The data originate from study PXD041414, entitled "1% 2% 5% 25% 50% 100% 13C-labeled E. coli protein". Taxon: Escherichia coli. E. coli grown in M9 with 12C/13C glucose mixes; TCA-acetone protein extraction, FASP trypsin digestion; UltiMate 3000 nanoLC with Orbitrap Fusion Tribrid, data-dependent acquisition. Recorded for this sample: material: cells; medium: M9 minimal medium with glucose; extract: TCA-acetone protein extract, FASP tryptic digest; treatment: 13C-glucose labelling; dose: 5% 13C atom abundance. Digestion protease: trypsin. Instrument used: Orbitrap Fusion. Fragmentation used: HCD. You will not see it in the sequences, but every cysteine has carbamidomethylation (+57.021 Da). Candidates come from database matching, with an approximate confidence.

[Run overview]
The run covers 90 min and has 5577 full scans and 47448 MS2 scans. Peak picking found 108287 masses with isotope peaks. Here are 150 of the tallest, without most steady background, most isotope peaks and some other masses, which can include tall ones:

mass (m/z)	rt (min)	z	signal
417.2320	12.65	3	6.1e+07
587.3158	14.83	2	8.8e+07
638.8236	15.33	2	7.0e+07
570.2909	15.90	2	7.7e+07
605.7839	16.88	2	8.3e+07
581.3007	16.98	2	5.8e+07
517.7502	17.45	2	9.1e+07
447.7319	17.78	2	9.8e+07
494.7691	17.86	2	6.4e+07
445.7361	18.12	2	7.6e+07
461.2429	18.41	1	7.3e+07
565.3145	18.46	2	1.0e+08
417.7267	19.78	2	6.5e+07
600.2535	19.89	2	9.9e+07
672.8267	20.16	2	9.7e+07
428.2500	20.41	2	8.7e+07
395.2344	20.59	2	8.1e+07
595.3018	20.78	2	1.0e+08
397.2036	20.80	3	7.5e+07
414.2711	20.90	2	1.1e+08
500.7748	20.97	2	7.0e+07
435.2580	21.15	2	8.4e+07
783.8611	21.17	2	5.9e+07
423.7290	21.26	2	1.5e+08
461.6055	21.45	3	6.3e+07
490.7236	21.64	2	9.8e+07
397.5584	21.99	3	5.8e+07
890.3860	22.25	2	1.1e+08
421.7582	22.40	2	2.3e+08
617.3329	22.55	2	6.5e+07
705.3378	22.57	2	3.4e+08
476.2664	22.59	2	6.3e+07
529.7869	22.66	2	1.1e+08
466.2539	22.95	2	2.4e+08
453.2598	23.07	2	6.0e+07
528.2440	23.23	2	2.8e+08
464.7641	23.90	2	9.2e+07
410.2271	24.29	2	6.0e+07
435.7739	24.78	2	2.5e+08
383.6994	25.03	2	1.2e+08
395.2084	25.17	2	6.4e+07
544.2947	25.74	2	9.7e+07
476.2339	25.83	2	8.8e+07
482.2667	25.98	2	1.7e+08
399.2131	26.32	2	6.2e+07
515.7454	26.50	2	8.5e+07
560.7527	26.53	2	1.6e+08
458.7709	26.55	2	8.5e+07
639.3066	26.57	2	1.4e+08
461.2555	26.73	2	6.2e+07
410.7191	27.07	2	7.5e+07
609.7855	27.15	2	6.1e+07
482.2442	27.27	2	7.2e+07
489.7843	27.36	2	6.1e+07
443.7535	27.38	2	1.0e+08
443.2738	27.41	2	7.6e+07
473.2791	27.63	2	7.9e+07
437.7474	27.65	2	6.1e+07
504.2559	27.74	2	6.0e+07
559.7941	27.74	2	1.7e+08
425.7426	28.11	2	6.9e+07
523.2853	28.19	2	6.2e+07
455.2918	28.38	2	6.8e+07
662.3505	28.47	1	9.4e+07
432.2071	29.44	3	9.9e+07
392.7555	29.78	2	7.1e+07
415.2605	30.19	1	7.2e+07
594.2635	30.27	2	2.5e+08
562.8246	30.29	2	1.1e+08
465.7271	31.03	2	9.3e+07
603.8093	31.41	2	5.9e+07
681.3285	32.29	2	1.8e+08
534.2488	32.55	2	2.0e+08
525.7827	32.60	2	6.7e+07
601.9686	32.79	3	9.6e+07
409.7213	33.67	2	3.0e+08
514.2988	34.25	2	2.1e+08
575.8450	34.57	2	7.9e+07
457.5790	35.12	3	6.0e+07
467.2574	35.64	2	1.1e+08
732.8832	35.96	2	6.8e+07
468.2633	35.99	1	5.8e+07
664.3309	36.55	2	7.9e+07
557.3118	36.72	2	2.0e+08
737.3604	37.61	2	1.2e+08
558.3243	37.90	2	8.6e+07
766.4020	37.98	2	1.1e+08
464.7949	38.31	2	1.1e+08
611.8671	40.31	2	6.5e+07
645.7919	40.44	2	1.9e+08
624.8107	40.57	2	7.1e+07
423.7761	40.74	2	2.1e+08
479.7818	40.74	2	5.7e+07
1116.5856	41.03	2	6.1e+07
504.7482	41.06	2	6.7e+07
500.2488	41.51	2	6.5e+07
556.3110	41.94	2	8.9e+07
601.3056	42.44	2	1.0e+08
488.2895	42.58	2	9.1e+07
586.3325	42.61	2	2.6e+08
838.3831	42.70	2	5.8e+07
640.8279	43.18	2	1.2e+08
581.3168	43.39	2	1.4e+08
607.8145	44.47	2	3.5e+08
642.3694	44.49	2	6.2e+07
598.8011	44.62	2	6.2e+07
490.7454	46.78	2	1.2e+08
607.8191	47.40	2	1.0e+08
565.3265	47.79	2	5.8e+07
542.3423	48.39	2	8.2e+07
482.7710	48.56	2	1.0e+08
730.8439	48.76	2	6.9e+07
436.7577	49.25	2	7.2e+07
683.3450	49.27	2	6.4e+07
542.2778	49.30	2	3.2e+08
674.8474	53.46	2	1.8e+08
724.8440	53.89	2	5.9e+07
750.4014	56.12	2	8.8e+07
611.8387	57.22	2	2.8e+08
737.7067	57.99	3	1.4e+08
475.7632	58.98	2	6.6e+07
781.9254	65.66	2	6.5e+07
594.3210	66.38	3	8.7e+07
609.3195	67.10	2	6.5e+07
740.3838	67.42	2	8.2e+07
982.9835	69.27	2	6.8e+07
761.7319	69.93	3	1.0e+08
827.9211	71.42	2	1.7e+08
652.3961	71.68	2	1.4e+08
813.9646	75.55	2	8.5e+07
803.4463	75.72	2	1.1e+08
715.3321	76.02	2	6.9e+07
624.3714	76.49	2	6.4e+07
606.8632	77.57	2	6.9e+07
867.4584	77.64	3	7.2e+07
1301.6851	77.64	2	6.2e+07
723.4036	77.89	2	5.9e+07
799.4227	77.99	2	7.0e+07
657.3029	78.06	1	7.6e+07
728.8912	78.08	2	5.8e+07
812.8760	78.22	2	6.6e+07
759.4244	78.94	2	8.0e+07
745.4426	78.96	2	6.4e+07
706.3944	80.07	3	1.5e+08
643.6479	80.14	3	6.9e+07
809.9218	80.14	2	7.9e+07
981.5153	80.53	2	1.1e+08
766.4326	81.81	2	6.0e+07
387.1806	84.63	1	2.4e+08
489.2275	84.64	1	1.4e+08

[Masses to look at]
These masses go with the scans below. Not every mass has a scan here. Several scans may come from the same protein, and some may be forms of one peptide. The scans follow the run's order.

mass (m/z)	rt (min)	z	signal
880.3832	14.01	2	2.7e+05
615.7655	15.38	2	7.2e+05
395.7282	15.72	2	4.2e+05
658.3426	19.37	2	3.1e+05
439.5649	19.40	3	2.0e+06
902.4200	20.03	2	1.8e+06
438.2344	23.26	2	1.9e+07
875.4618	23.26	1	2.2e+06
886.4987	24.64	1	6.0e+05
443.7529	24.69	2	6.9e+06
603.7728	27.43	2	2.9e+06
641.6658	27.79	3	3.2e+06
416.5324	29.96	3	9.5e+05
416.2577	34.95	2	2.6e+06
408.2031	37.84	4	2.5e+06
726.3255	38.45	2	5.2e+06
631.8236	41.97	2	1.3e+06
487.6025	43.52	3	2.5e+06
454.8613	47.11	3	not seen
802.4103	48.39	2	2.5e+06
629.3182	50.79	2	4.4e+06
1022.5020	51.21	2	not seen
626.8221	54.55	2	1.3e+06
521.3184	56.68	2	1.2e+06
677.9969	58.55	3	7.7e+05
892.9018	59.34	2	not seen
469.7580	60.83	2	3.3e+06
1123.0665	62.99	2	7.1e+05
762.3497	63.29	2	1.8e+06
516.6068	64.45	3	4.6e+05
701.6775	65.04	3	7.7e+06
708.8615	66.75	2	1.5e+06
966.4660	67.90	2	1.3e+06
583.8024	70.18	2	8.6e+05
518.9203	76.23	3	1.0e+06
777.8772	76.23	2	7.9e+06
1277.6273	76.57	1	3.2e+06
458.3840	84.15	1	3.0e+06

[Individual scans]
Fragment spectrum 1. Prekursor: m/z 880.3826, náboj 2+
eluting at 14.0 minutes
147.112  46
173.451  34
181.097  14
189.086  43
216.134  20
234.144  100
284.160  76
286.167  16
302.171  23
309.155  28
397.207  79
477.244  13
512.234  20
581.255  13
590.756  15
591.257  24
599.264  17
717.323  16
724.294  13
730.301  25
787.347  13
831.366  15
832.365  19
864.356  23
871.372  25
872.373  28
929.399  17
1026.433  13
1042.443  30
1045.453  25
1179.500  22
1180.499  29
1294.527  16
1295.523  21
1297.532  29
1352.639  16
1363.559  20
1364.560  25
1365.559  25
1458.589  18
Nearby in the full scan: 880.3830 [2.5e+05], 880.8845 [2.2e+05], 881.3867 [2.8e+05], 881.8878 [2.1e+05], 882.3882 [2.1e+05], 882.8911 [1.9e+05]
Rank 1: TSLYDHNDNTSDYSK
Confidence in the match: 90%
Runners-up: none close
Protein: Protease 7 (ompT, P09169) (or a close relative)
Matched peaks:
- 147.112: y1
- 234.144: y2
- 397.207: y3
- 512.234: y4
- 599.264: y5
- 929.399: y8
- 1180.499: y10
- 590.756: y10 2+
- 1295.523: y11
- 1458.589: y12
- 189.086: b2
- 302.171: b3
- 717.323: b6
- 831.366: b7
- 581.255: b10 2+
- 1363.559: b12
- 216.134: y2-H2O
- 284.160: b3-H2O
- 1042.443: b9-H2O
- 871.372: prec-H2O 2+
- 1364.560: b12 isotope
- 1365.559: b12 2nd isotope

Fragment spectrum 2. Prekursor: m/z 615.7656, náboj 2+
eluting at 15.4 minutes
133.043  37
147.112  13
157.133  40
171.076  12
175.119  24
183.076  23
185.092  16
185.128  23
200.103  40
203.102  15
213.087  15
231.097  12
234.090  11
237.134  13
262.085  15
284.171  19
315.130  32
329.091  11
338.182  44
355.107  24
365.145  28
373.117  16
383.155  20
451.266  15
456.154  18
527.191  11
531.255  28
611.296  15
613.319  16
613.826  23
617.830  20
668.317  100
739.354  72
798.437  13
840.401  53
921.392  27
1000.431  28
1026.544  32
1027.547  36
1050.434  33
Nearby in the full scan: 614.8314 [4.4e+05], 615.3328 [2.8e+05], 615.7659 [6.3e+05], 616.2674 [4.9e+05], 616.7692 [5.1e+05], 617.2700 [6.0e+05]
Rank 1: ETCTAGCIYR
Confidence in the match: 99%
Runners-up: none close
Protein: 6-carboxy-5,6,7,8-tetrahydropterin synthase (queD, P65871)
Matched peaks:
- 175.119: y1
- 338.182: y2
- 451.266: y3
- 611.296: y4
- 668.317: y5
- 739.354: y6
- 840.401: y7
- 1000.431: y8
- 231.097: b2
- 213.087: b2-H2O
- 373.117: b3-H2O
- 203.102: a2
- 133.043: C(cam) immonium

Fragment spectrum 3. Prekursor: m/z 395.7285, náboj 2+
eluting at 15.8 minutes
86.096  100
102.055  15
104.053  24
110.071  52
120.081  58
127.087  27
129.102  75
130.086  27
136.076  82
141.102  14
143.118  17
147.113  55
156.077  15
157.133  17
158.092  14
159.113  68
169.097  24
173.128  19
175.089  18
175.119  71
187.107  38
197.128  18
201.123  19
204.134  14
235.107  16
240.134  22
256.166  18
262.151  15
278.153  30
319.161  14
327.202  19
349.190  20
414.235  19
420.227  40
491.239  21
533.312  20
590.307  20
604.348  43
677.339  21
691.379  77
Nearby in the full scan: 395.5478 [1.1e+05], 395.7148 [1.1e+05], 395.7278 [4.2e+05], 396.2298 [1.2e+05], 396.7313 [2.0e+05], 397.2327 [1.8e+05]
Rank 1: VSAIAAMK
Confidence in the match: 99%
Runners-up: none close
Protein: Biotin carboxylase (accC, Q8X9B6)
Matched peaks:
- 147.113: y1
- 278.153: y2
- 349.190: y3
- 420.227: y4
- 533.312: y5
- 604.348: y6
- 691.379: y7
- 187.107: b2
- 129.102: y1-H2O
- 130.086: y1-NH3
- 169.097: b2-H2O
- 240.134: b3-H2O
- 159.113: a2
- 256.166: internal AIA
- 327.202: internal AIAA
- 86.096: L/I immonium
- 104.053: M immonium

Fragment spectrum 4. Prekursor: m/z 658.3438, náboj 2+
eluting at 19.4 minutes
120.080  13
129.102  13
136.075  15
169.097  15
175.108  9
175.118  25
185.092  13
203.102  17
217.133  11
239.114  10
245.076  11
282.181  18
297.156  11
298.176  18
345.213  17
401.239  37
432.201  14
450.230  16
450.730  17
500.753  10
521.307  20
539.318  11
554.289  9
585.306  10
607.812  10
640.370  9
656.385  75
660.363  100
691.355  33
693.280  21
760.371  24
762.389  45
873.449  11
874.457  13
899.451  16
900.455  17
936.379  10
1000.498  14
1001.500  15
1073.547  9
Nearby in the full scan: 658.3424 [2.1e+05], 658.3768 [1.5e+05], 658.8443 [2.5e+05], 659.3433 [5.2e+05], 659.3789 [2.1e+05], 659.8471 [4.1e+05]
Rank 1: TTLTHAGGITGMR
Confidence in the match: 99%
Runners-up: none close
Protein: Starvation-sensing protein RspA (rspA, P38104)
Matched peaks:
- 175.118: y1
- 691.355: y7
- 762.389: y8
- 899.451: y9
- 450.230: y9 2+
- 1000.498: y10
- 500.753: y10 2+
- 607.812: y12 2+
- 203.102: b2
- 554.289: b5
- 185.092: b2-H2O
- 298.176: b3-H2O
- 175.108: a2
- 450.730: y9 2+ isotope
- 900.455: y9 isotope
- 1001.500: y10 isotope

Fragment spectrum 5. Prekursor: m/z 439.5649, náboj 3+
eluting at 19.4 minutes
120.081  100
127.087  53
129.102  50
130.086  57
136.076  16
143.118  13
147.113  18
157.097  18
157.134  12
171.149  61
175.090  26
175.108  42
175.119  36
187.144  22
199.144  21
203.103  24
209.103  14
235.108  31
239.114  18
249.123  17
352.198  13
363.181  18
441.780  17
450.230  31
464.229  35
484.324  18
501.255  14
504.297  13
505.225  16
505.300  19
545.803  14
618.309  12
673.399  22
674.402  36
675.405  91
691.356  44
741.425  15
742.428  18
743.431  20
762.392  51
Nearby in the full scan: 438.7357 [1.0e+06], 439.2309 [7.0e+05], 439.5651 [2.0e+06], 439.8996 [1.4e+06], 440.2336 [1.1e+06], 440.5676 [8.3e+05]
Rank 1: TTLTHAGGITGMR at M+1
Confidence in the match: 99%
Runners-up: none close
Protein: Starvation-sensing protein RspA (rspA, P38104)
Matched peaks:
- 175.119: y1
- 363.181: y3
- 464.229: y4
- 691.356: y7
- 762.392: y8
- 450.230: y9 2+
- 203.103: b2
- 175.108: a2
- 352.198: internal LTH

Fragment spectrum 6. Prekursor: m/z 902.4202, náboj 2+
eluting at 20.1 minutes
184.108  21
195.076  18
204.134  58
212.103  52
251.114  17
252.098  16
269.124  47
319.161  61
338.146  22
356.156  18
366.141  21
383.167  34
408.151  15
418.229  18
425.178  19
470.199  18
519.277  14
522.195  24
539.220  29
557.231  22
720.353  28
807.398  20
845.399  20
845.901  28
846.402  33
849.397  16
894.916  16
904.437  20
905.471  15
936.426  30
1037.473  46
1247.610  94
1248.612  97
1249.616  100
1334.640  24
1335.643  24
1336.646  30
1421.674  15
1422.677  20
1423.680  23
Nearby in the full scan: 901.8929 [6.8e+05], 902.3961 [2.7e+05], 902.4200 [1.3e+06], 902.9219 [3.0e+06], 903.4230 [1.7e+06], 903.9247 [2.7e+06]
Rank 1: NPGNSSPITSESNTVDGK
Confidence in the match: 99%
Runners-up: none close
Protein: Colicin I receptor (cirA, P17315)
Matched peaks:
- 204.134: y2
- 319.161: y3
- 418.229: y4
- 519.277: y5
- 720.353: y7
- 849.397: y8
- 936.426: y9
- 1037.473: y10
- 1247.610: y12
- 1334.640: y13
- 1421.674: y14
- 845.399: y17 2+
- 212.103: b2
- 269.124: b3
- 383.167: b4
- 470.199: b5
- 557.231: b6
- 195.076: b2-NH3
- 251.114: b3-H2O
- 252.098: b3-NH3
- 366.141: b4-NH3
- 539.220: b6-H2O
- 184.108: a2
- 356.156: internal PGNS
- 845.901: y17 2+ isotope
- 846.402: y17 2+ 2nd isotope
- 1248.612: y12 isotope
- 1249.616: y12 2nd isotope
- 1335.643: y13 isotope
- 1336.646: y13 2nd isotope
- 1422.677: y14 isotope
- 1423.680: y14 2nd isotope

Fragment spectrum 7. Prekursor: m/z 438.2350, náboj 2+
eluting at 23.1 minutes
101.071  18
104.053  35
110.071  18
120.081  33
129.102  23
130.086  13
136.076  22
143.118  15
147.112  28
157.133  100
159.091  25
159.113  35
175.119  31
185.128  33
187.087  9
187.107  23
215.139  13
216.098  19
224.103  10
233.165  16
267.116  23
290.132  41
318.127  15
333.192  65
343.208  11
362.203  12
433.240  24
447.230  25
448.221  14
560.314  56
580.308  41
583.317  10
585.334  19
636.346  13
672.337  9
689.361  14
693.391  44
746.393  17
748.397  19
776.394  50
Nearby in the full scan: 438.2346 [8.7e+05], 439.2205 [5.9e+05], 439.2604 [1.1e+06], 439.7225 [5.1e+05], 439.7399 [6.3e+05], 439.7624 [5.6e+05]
Rank 1: VSQLDWK
Confidence in the match: 99%
Runners-up: none close
Protein: Protease 7 (ompT, P09169) (or a close relative)
Matched peaks:
- 147.112: y1
- 333.192: y2
- 448.221: y3
- 689.361: y5
- 776.394: y6
- 187.107: b2
- 129.102: y1-H2O
- 130.086: y1-NH3
- 672.337: y5-NH3
- 159.113: a2
- 101.071: Q immonium
- 159.091: W immonium

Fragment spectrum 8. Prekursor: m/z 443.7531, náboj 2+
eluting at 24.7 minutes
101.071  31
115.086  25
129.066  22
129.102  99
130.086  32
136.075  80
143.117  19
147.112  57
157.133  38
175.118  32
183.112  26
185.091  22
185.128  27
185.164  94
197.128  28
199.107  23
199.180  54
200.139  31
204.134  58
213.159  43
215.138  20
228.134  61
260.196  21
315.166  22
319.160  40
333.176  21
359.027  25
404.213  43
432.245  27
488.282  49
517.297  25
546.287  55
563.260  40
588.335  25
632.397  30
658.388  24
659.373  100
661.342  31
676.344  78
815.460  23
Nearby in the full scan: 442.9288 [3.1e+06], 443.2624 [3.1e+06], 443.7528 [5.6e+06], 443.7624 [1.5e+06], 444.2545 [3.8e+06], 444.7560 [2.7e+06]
Rank 1: AGVLNLGDK
Confidence in the match: 99%
Runners-up: none close
Protein: Colicin I receptor (cirA, P17315)
Matched peaks:
- 147.112: y1
- 319.160: y3
- 432.245: y4
- 546.287: y5
- 659.373: y6
- 815.460: y8
- 129.066: b2
- 228.134: b3
- 129.102: y1-H2O
- 130.086: y1-NH3
- 101.071: a2
- 200.139: a3

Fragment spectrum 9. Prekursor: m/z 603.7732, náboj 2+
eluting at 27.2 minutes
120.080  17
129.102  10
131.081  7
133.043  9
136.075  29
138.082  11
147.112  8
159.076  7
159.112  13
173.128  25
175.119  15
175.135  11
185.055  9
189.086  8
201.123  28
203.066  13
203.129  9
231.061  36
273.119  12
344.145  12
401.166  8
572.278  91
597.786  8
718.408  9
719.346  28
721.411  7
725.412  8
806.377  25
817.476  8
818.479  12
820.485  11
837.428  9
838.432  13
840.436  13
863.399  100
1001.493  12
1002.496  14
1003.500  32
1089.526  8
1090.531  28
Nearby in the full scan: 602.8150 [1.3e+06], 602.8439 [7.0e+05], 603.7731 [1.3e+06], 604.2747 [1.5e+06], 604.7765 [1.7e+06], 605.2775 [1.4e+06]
Rank 1: DDIGSFPNGER
Confidence in the match: 99%
Runners-up: none close
Protein: Protease 7 (ompT, P09169)
Matched peaks:
- 175.119: y1
- 572.278: y5
- 719.346: y6
- 806.377: y7
- 863.399: y8
- 231.061: b2
- 344.145: b3
- 401.166: b4
- 203.066: a2
- 120.080: F immonium

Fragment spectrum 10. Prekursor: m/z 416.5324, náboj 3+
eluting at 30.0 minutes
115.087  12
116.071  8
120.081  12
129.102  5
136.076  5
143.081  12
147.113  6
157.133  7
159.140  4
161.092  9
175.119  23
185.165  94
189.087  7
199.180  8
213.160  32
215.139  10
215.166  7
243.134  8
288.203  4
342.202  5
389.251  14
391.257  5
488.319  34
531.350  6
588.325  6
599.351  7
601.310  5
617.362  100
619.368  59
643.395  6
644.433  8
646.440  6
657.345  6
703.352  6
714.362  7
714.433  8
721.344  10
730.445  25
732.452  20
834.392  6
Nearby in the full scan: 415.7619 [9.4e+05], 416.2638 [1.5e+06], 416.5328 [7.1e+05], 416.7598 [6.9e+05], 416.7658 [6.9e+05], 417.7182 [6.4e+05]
Rank 1: AAGDVMDHIYR
Confidence in the match: 90%
Runners-up: none close
Protein: Thioredoxin reductase (trxB, P0A9P5)
Matched peaks:
- 175.119: y1
- 588.325: y4
- 703.352: y5
- 834.392: y6
- 143.081: b2
- 115.087: a2
- 136.076: Y immonium

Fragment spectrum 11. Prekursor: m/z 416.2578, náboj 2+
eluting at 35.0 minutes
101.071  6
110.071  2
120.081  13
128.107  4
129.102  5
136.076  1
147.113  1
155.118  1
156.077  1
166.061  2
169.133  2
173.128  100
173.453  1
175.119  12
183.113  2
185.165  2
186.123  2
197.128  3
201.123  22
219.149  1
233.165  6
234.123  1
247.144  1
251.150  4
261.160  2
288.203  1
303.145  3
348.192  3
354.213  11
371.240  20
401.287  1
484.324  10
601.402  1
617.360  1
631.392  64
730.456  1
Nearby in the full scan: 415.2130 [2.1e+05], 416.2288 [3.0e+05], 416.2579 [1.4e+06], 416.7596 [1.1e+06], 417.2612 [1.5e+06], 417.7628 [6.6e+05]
Rank 1: no peptide assigned

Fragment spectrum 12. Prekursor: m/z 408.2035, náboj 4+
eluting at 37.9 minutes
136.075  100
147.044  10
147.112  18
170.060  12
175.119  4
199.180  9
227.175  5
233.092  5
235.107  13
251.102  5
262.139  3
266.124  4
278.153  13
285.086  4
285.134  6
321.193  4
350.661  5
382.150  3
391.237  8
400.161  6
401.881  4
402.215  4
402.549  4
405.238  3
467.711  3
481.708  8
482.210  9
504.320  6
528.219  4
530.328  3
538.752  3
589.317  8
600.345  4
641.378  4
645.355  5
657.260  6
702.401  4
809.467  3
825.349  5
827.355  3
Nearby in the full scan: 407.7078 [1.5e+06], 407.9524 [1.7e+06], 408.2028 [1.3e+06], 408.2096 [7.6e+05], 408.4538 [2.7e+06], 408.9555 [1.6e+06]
Rank 1: no confident match

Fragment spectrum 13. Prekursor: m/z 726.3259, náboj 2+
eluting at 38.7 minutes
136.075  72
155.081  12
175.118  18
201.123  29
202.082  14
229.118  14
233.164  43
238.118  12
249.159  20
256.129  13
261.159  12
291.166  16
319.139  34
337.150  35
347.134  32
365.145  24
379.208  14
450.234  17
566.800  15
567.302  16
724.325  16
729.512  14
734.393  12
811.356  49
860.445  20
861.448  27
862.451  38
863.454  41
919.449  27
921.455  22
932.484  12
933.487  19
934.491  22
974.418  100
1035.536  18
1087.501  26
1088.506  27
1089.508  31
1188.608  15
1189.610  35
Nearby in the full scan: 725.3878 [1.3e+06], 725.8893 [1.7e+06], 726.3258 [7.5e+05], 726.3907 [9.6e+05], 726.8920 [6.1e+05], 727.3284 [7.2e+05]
Rank 1: GGSYIYSSEEGFR
Confidence in the match: 99%
Runners-up: none close
Protein: Protease 7 (ompT, P09169)
Matched peaks:
- 175.118: y1
- 379.208: y3
- 724.325: y6
- 811.356: y7
- 974.418: y8
- 1087.501: y9
- 202.082: b3
- 365.145: b4
- 347.134: b4-H2O
- 337.150: a4
- 136.075: Y immonium
- 1088.506: y9 isotope
- 1089.508: y9 2nd isotope

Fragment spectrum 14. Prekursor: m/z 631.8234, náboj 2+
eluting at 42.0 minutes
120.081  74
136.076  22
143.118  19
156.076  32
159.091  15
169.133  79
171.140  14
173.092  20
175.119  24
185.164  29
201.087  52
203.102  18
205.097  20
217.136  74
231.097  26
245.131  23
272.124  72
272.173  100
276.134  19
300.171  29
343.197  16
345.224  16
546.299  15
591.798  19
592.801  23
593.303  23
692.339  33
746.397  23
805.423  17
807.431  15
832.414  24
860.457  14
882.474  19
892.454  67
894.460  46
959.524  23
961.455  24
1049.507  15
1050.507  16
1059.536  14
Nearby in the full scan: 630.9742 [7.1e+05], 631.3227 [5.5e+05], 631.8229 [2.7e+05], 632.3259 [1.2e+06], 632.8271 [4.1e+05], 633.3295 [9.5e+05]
Rank 1: AEAVSIMTDAVR
Confidence in the match: 99%
Runners-up: none close
Protein: Protein YhjJ (yhjJ, P37648)
Matched peaks:
- 175.119: y1
- 345.224: y3
- 692.339: y6
- 805.423: y7
- 892.454: y8
- 201.087: b2
- 272.124: b3
- 173.092: a2

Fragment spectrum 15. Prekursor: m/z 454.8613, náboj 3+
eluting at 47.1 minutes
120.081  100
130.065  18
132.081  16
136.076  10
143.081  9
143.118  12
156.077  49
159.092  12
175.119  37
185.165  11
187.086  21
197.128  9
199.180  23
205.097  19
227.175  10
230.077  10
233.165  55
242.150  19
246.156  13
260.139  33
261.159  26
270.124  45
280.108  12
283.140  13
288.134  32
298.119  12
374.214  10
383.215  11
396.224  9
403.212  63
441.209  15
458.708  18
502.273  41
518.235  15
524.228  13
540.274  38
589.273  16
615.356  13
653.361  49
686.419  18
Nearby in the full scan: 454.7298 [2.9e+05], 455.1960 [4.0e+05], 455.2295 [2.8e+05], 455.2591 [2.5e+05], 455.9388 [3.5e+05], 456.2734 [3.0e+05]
Rank 1: EWMDNFHPMR
Confidence in the match: 99%
Runners-up: none close
Protein: Ribosomal protein L11 methyltransferase (prmA, P0A8T3)
Matched peaks:
- 175.119: y1
- 403.212: y3
- 540.274: y4
- 458.708: y7 2+
- 524.228: y8 2+
- 298.119: b2-H2O
- 288.134: a2
- 120.081: F immonium
- 159.092: W immonium

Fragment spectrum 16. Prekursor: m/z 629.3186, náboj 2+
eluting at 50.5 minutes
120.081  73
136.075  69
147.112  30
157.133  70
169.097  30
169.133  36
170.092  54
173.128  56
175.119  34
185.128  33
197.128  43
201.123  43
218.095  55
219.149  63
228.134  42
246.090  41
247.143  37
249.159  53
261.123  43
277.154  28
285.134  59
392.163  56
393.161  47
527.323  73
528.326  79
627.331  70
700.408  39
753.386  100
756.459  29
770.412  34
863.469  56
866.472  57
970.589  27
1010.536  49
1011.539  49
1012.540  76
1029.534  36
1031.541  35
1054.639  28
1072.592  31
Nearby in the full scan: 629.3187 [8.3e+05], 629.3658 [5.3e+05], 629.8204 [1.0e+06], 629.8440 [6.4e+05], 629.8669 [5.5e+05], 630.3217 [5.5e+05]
Rank 1: MPYIGLTGSYR
Confidence in the match: 90%
Runners-up: none close
Protein: Protease 7 (ompT, P09169)
Matched peaks:
- 175.119: y1
- 753.386: y7
- 866.472: y8
- 1029.534: y9
- 392.163: b3
- 136.075: Y immonium

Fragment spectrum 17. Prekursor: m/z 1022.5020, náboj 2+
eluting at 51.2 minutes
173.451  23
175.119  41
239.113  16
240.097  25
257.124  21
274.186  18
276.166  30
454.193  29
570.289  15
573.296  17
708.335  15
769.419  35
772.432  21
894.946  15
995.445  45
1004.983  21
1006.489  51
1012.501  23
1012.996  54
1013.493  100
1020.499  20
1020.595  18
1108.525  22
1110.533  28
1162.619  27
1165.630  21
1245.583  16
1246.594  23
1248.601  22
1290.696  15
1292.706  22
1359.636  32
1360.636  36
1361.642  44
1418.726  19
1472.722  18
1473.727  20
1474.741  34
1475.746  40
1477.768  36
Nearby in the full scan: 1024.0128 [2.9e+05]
Rank 1: QQVDVINHLTGEAMTETR at M+2
Confidence in the match: 99%
Runners-up: none close
Protein: Glyoxalase ElbB (elbB, P0ABU5)
Matched peaks:
- 175.119: y1
- 276.166: y2
- 708.335: y6
- 995.445: y9
- 1108.525: y10
- 1245.583: y11
- 1359.636: y12
- 1472.722: y13
- 257.124: b2
- 570.289: b5
- 239.113: b2-H2O
- 240.097: b2-NH3
- 454.193: b4-NH3
- 1012.501: prec-H2O 2+
- 1012.996: prec-NH3 2+
- 1013.493: prec-NH3 2+ isotope
- 1246.594: y11 isotope
- 1360.636: y12 isotope
- 1361.642: y12 2nd isotope
- 1473.727: y13 isotope
- 1474.741: y13 2nd isotope
- 1475.746: y13 3rd isotope

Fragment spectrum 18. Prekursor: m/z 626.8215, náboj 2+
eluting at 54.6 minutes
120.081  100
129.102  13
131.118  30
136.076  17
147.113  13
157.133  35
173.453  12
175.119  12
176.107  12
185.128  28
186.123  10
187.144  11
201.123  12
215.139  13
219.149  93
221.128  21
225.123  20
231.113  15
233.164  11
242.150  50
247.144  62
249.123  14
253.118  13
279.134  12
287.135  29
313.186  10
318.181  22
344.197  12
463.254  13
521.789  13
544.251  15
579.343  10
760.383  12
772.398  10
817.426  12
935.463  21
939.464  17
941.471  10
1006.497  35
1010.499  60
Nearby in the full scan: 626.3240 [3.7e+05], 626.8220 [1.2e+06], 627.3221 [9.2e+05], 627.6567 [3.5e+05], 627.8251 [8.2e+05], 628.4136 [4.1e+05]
Rank 1: VFAYATHPIFS
Confidence in the match: 99%
Runners-up: none close
Protein: Ribose-phosphate pyrophosphokinase (prs, P0A719)
Matched peaks:
- 253.118: y2
- 463.254: y4
- 772.398: y7
- 935.463: y8
- 1006.497: y9
- 247.144: b2
- 318.181: b3
- 219.149: a2
- 120.081: F immonium
- 136.076: Y immonium

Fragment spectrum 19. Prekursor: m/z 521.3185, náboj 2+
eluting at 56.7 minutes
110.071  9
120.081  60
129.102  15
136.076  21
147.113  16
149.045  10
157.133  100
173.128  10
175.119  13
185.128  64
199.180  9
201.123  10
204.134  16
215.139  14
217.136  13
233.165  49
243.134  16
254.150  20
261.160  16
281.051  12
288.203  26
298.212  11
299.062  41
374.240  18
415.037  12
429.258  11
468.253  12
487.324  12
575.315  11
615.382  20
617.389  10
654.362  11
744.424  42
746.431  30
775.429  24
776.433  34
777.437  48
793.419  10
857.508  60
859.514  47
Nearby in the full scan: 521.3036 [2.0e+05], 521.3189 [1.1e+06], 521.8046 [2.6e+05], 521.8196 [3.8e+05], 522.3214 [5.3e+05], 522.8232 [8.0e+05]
Rank 1: ALLEQLGLGK
Confidence in the match: 99%
Runners-up: none close
Protein: Uncharacterized ABC transporter ATP-binding protein YbbA (ybbA, P0A9T9)
Matched peaks:
- 147.113: y1
- 204.134: y2
- 374.240: y4
- 487.324: y5
- 615.382: y6
- 744.424: y7
- 857.508: y8
- 429.258: y8 2+
- 185.128: b2
- 298.212: b3
- 129.102: y1-H2O
- 157.133: a2

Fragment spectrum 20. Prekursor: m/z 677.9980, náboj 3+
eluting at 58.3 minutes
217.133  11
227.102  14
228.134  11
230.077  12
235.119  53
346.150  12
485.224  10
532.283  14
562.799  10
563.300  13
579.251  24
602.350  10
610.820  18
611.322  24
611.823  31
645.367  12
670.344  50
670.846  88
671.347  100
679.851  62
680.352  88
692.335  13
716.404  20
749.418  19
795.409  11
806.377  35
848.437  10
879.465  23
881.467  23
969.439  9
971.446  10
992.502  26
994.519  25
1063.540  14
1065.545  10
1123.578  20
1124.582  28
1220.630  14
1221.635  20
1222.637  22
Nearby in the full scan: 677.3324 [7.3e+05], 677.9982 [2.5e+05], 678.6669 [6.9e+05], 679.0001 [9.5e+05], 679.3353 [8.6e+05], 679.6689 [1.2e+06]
Rank 1: HPDTQLNYANEFDLNIK
Confidence in the match: 99%
Runners-up: none close
Protein: Protease 7 (ompT, P09169)
Matched peaks:
- 602.350: y5
- 749.418: y6
- 992.502: y8
- 1063.540: y9
- 235.119: b2
- 579.251: b5
- 692.335: b6
- 806.377: b7
- 969.439: b8
- 485.224: b8 2+

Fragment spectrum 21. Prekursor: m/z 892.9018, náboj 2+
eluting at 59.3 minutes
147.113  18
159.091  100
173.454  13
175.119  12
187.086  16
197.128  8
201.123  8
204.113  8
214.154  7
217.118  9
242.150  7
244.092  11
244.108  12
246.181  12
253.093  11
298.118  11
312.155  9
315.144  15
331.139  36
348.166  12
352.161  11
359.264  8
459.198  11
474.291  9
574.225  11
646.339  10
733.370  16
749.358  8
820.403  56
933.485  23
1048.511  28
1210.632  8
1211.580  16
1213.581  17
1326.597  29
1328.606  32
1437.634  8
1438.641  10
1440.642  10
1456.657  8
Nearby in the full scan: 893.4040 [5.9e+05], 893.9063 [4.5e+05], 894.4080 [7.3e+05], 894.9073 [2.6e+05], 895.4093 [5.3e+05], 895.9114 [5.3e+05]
Rank 1: SGWQDYDISSGDDLVK
Confidence in the match: 99%
Runners-up: none close
Protein: NADPH-dependent curcumin reductase (curA, P76113)
Matched peaks:
- 147.113: y1
- 246.181: y2
- 359.264: y3
- 474.291: y4
- 646.339: y6
- 733.370: y7
- 820.403: y8
- 933.485: y9
- 1048.511: y10
- 1211.580: y11
- 1326.597: y12
- 331.139: b3
- 459.198: b4
- 574.225: b5
- 1437.634: y13-NH3
- 201.123: internal IS
- 244.092: internal QD
- 244.108: internal GW
- 315.144: internal WQ
- 159.091: W immonium
- 1438.641: y13-NH3 isotope

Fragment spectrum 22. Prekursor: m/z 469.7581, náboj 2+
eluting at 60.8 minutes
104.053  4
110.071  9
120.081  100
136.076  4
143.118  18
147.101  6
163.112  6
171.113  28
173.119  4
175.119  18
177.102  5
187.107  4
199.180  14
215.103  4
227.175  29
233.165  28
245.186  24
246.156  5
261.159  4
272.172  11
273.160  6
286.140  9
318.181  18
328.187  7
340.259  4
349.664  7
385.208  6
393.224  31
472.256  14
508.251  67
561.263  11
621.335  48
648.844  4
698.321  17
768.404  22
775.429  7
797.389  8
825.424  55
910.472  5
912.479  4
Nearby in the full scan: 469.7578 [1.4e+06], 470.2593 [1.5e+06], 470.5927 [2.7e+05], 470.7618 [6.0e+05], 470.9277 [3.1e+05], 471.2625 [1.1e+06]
Rank 1: LGFIDFAR
Confidence in the match: 99%
Runners-up: none close
Protein: GTPase Der (der, P0A6P6)
Matched peaks:
- 175.119: y1
- 246.156: y2
- 393.224: y3
- 508.251: y4
- 621.335: y5
- 768.404: y6
- 825.424: y7
- 171.113: b2
- 318.181: b3
- 143.118: a2
- 233.165: internal FI-CO
- 261.159: internal FI
- 120.081: F immonium
Likely interfering peptide: LGLDVLVHGEAER, charge 3, m/z 469.92; its peaks: y5 561.263, y6 698.321, y7 797.389, y8 910.472

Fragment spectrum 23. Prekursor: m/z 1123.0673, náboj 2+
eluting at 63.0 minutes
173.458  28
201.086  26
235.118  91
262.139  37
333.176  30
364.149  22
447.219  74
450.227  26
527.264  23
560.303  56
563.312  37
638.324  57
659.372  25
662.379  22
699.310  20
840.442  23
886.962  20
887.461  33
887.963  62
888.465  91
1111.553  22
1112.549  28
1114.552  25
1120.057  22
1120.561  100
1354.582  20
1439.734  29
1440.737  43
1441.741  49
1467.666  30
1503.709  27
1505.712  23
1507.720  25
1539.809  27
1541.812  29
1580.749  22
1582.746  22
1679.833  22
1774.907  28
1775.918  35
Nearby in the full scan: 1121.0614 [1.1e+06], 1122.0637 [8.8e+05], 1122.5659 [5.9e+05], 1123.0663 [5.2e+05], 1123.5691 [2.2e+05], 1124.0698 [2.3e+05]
Rank 1: IPVCGLVSSYNATELPPGPDR at M+3
Confidence in the match: 50%
Runners-up: none close
Protein: NADPH-dependent curcumin reductase (curA, P76113), if the peptide is right
Matched peaks:
- 638.324: y6
- 1503.709: y14
- 886.962: y17 2+
- 527.264: b5
- 1112.549: prec-H2O 2+
- 887.461: y17 2+ isotope
- 887.963: y17 2+ 2nd isotope
- 888.465: y17 2+ 3rd isotope

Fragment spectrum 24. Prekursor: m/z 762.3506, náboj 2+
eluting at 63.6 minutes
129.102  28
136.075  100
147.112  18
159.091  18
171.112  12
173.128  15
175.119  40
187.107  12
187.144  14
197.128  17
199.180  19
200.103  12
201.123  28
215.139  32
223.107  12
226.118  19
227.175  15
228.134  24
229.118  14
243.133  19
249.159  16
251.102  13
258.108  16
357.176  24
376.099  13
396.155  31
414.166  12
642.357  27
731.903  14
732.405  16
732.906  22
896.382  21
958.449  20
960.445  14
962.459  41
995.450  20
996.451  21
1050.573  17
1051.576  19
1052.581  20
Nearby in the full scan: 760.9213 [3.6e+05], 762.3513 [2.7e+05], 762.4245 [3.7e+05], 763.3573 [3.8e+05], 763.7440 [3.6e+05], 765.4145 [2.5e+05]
Rank 1: YSYIVWMDTESK at M+2
Confidence in the match: 80%
Runners-up: none close
Protein: Sigma-E factor regulatory protein RseB (rseB, P0AFY0), if the peptide is right
Matched peaks:
- 147.112: y1
- 896.382: y7
- 995.450: y8
- 251.102: b2
- 414.166: b3
- 129.102: y1-H2O
- 396.155: b3-H2O
- 223.107: a2
- 136.075: Y immonium
- 159.091: W immonium
- 996.451: y8 isotope

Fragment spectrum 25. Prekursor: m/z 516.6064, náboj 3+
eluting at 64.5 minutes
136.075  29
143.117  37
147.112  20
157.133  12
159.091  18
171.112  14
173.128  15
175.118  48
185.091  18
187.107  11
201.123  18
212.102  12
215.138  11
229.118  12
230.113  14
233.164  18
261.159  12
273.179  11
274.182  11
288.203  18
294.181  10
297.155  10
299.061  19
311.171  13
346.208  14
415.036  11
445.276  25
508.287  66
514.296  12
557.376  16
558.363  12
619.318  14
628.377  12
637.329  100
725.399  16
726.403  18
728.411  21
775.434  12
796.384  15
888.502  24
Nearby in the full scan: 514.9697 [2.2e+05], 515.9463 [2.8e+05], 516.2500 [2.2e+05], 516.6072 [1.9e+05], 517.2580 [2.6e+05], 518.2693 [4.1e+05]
Rank 1: GLPEEEFNALVAQK at M+3
Confidence in the match: 85%
Runners-up: none close
Protein: Protein YhjJ (yhjJ, P37648)
Matched peaks:
- 147.112: y1
- 346.208: y3
- 445.276: y4
- 558.363: y5
- 171.112: b2
- 143.117: a2

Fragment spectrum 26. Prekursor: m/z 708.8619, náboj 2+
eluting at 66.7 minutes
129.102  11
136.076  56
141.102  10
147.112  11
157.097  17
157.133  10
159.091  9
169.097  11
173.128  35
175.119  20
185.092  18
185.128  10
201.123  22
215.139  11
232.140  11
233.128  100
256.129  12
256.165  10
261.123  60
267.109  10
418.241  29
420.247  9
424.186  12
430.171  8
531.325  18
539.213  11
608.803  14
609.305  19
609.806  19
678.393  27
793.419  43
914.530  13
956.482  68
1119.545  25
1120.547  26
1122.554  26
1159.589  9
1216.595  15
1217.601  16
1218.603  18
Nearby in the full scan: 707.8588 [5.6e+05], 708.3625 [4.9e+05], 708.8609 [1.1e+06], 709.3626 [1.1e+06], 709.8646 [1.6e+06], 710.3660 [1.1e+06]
Rank 1: LSPYYDFISVGR
Confidence in the match: 99%
Runners-up: none close
Protein: Sigma-E factor regulatory protein RseB (rseB, P0AFY0)
Matched peaks:
- 175.119: y1
- 232.140: y2
- 418.241: y4
- 531.325: y5
- 678.393: y6
- 793.419: y7
- 956.482: y8
- 1119.545: y9
- 1216.595: y10
- 608.803: y10 2+
- 201.123: b2
- 173.128: a2
- 129.102: internal VG-CO
- 157.097: internal VG
- 185.092: internal SP
- 233.128: internal PY-CO
- 261.123: internal PY
- 424.186: internal PYY
- 539.213: internal PYYD
- 136.076: Y immonium
- 609.305: y10 2+ isotope
- 609.806: y10 2+ 2nd isotope
- 1120.547: y9 isotope
- 1217.601: y10 isotope
- 1218.603: y10 2nd isotope

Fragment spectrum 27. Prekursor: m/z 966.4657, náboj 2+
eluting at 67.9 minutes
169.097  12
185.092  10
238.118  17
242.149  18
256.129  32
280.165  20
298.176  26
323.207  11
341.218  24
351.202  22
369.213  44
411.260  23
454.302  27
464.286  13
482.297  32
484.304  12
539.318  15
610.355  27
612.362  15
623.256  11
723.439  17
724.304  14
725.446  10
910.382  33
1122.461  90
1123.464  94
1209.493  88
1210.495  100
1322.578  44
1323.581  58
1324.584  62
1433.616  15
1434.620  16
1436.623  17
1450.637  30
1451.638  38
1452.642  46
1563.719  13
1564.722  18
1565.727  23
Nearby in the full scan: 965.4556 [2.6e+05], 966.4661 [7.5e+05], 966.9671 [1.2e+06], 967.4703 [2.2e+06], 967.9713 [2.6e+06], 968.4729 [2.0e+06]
Rank 1: APSLLQLSPDWTSNSCR
Confidence in the match: 99%
Runners-up: none close
Protein: Colicin I receptor (cirA, P17315)
Matched peaks:
- 623.256: y5
- 724.304: y6
- 910.382: y7
- 1122.461: y9
- 1209.493: y10
- 1322.578: y11
- 1450.637: y12
- 1563.719: y13
- 169.097: b2
- 256.129: b3
- 369.213: b4
- 482.297: b5
- 610.355: b6
- 723.439: b7
- 1433.616: y12-NH3
- 238.118: b3-H2O
- 351.202: b4-H2O
- 464.286: b5-H2O
- 341.218: a4
- 454.302: a5
- 185.092: internal PS
- 242.149: internal LQ
- 280.165: internal PSL-H2O
- 298.176: internal PSL
- 411.260: internal PSLL
- 539.318: internal PSLLQ
- 1123.464: y9 isotope
- 1210.495: y10 isotope
- 1323.581: y11 isotope
- 1324.584: y11 2nd isotope
- 1434.620: y12-NH3 isotope
- 1451.638: y12 isotope
- 1452.642: y12 2nd isotope
- 1564.722: y13 isotope
- 1565.727: y13 2nd isotope

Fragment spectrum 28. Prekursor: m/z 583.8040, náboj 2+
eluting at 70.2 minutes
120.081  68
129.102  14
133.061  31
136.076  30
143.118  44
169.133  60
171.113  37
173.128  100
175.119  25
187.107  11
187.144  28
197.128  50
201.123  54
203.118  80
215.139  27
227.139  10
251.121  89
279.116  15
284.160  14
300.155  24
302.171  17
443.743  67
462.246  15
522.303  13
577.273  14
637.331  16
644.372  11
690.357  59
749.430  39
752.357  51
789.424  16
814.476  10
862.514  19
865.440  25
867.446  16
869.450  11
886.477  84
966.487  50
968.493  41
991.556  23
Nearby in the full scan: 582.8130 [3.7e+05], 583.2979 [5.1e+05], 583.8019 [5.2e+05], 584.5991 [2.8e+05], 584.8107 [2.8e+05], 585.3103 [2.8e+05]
Rank 1: SLTLDDFLSR
Confidence in the match: 99%
Runners-up: none close
Protein: Uncharacterized Nudix hydrolase NudL (nudL, Q8XCQ2)
Matched peaks:
- 175.119: y1
- 522.303: y4
- 637.331: y5
- 752.357: y6
- 865.440: y7
- 966.487: y8
- 201.123: b2
- 302.171: b3
- 284.160: b3-H2O
- 173.128: a2
- 120.081: F immonium

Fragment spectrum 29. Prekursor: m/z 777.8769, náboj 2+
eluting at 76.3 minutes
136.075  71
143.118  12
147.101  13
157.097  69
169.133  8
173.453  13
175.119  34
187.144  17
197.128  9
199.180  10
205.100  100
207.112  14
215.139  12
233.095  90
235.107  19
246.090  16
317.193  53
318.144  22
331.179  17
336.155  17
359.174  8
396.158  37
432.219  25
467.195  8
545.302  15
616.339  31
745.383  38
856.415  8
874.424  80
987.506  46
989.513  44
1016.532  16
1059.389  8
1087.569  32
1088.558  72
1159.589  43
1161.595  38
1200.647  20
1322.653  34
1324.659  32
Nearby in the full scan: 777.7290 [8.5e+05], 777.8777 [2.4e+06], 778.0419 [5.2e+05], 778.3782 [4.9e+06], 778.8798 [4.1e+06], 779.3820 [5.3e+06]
Rank 1: TMYATLEEAIDAAR
Confidence in the match: 99%
Runners-up: none close
Protein: Acidic protein MsyB (msyB, P25738)
Matched peaks:
- 175.119: y1
- 317.193: y3
- 432.219: y4
- 545.302: y5
- 616.339: y6
- 745.383: y7
- 874.424: y8
- 987.506: y9
- 1088.558: y10
- 1159.589: y11
- 1322.653: y12
- 233.095: b2
- 396.158: b3
- 467.195: b4
- 856.415: y8-H2O
- 205.100: a2
- 187.144: internal TL-CO
- 197.128: internal TL-H2O
- 207.112: internal YA-CO
- 215.139: internal TL
- 235.107: internal YA
- 318.144: internal YAT-H2O
- 336.155: internal YAT
- 136.075: Y immonium

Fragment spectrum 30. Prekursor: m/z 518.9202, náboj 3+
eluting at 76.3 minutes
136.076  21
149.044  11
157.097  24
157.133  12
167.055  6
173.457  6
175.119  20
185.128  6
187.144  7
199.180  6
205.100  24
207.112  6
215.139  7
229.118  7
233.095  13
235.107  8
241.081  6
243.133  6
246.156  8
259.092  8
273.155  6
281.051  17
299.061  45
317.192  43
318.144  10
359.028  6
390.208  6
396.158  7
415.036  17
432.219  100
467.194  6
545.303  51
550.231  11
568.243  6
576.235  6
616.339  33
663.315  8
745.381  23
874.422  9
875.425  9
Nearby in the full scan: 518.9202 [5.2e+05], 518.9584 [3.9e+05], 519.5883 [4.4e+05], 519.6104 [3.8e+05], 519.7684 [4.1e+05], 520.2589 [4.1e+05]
The same neutral mass as scan 29, in a different charge state and at about the same time. The peaks in common include that scan's b4, y1, y3, y4, y5, y6, y7 and y8.
Rank 1: TMYATLEEAIDAAR
Confidence in the match: 99%
Runners-up: none close
Protein: Acidic protein MsyB (msyB, P25738)
Matched peaks:
- 175.119: y1
- 246.156: y2
- 317.192: y3
- 432.219: y4
- 545.303: y5
- 273.155: y5 2+
- 616.339: y6
- 745.381: y7
- 874.422: y8
- 233.095: b2
- 396.158: b3
- 467.194: b4
- 568.243: b5
- 550.231: b5-H2O
- 663.315: b6-H2O
- 205.100: a2
- 157.133: internal AI-CO
- 185.128: internal AI
- 187.144: internal TL-CO
- 207.112: internal YA-CO
- 215.139: internal TL
- 229.118: internal ID
- 235.107: internal YA
- 241.081: internal EE-H2O
- 243.133: internal LE
- 259.092: internal EE
- 136.076: Y immonium
- 875.425: y8 isotope

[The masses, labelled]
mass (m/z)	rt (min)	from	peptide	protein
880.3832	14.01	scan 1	TSLYDHNDNTSDYSK	ompT (or a close relative)
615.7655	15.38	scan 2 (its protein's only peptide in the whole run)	ETCTAGCIYR	queD (rests on one peptide)
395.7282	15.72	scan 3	VSAIAAMK	accC
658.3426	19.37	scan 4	TTLTHAGGITGMR	rspA
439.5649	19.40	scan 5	TTLTHAGGITGMR at M+1	rspA
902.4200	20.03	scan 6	NPGNSSPITSESNTVDGK	cirA
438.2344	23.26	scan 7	VSQLDWK	ompT (or a close relative)
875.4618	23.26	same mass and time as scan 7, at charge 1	VSQLDWK	ompT (or a close relative)
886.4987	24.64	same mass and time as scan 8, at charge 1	AGVLNLGDK	cirA
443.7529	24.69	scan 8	AGVLNLGDK	cirA
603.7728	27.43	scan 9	DDIGSFPNGER	ompT
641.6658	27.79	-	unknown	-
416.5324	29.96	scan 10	AAGDVMDHIYR	trxB
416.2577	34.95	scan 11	unknown	-
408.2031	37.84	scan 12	unknown	-
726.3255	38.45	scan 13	GGSYIYSSEEGFR	ompT
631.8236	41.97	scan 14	AEAVSIMTDAVR	yhjJ
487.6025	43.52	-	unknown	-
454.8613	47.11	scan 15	EWMDNFHPMR	prmA
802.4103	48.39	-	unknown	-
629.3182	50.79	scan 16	MPYIGLTGSYR	ompT
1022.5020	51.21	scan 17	QQVDVINHLTGEAMTETR at M+2	elbB
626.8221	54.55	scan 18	VFAYATHPIFS	prs
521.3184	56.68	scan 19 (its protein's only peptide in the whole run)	ALLEQLGLGK	ybbA (rests on one peptide)
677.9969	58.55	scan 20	HPDTQLNYANEFDLNIK	ompT
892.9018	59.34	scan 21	SGWQDYDISSGDDLVK	curA
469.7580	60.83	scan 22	LGFIDFAR	der
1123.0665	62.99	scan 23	IPVCGLVSSYNATELPPGPDR at M+3 (uncertain)	curA, if the peptide is right
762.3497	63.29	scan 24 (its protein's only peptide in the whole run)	YSYIVWMDTESK at M+2 (uncertain)	rseB, if the peptide is right (rests on one peptide)
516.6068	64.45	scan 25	GLPEEEFNALVAQK at M+3	yhjJ
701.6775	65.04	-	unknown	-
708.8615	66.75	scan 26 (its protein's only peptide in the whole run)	LSPYYDFISVGR	rseB (rests on one peptide)
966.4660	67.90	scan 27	APSLLQLSPDWTSNSCR	cirA
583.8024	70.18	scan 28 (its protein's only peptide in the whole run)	SLTLDDFLSR	nudL (rests on one peptide)
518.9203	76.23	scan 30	TMYATLEEAIDAAR	msyB
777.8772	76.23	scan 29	TMYATLEEAIDAAR	msyB
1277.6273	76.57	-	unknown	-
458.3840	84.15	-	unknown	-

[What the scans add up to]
- Scans 1, 7, 9, 13, 16 and 20: 6 peptides of Protease 7 (ompT, P09169). These scans cover residues 59-65, 121-137, 165-188, 198-208 and 283-297 of its 317 residues. 2 of the peptides could also come from a close relative.
- Scans 6, 8 and 27: 3 peptides of Colicin I receptor (cirA, P17315). These scans cover residues 303-320, 420-436 and 631-639 of its 663 residues.
- Scans 14 and 25: 2 peptides of Protein YhjJ (yhjJ, P37648). These scans cover residues 260-271 and 365-378 of its 498 residues.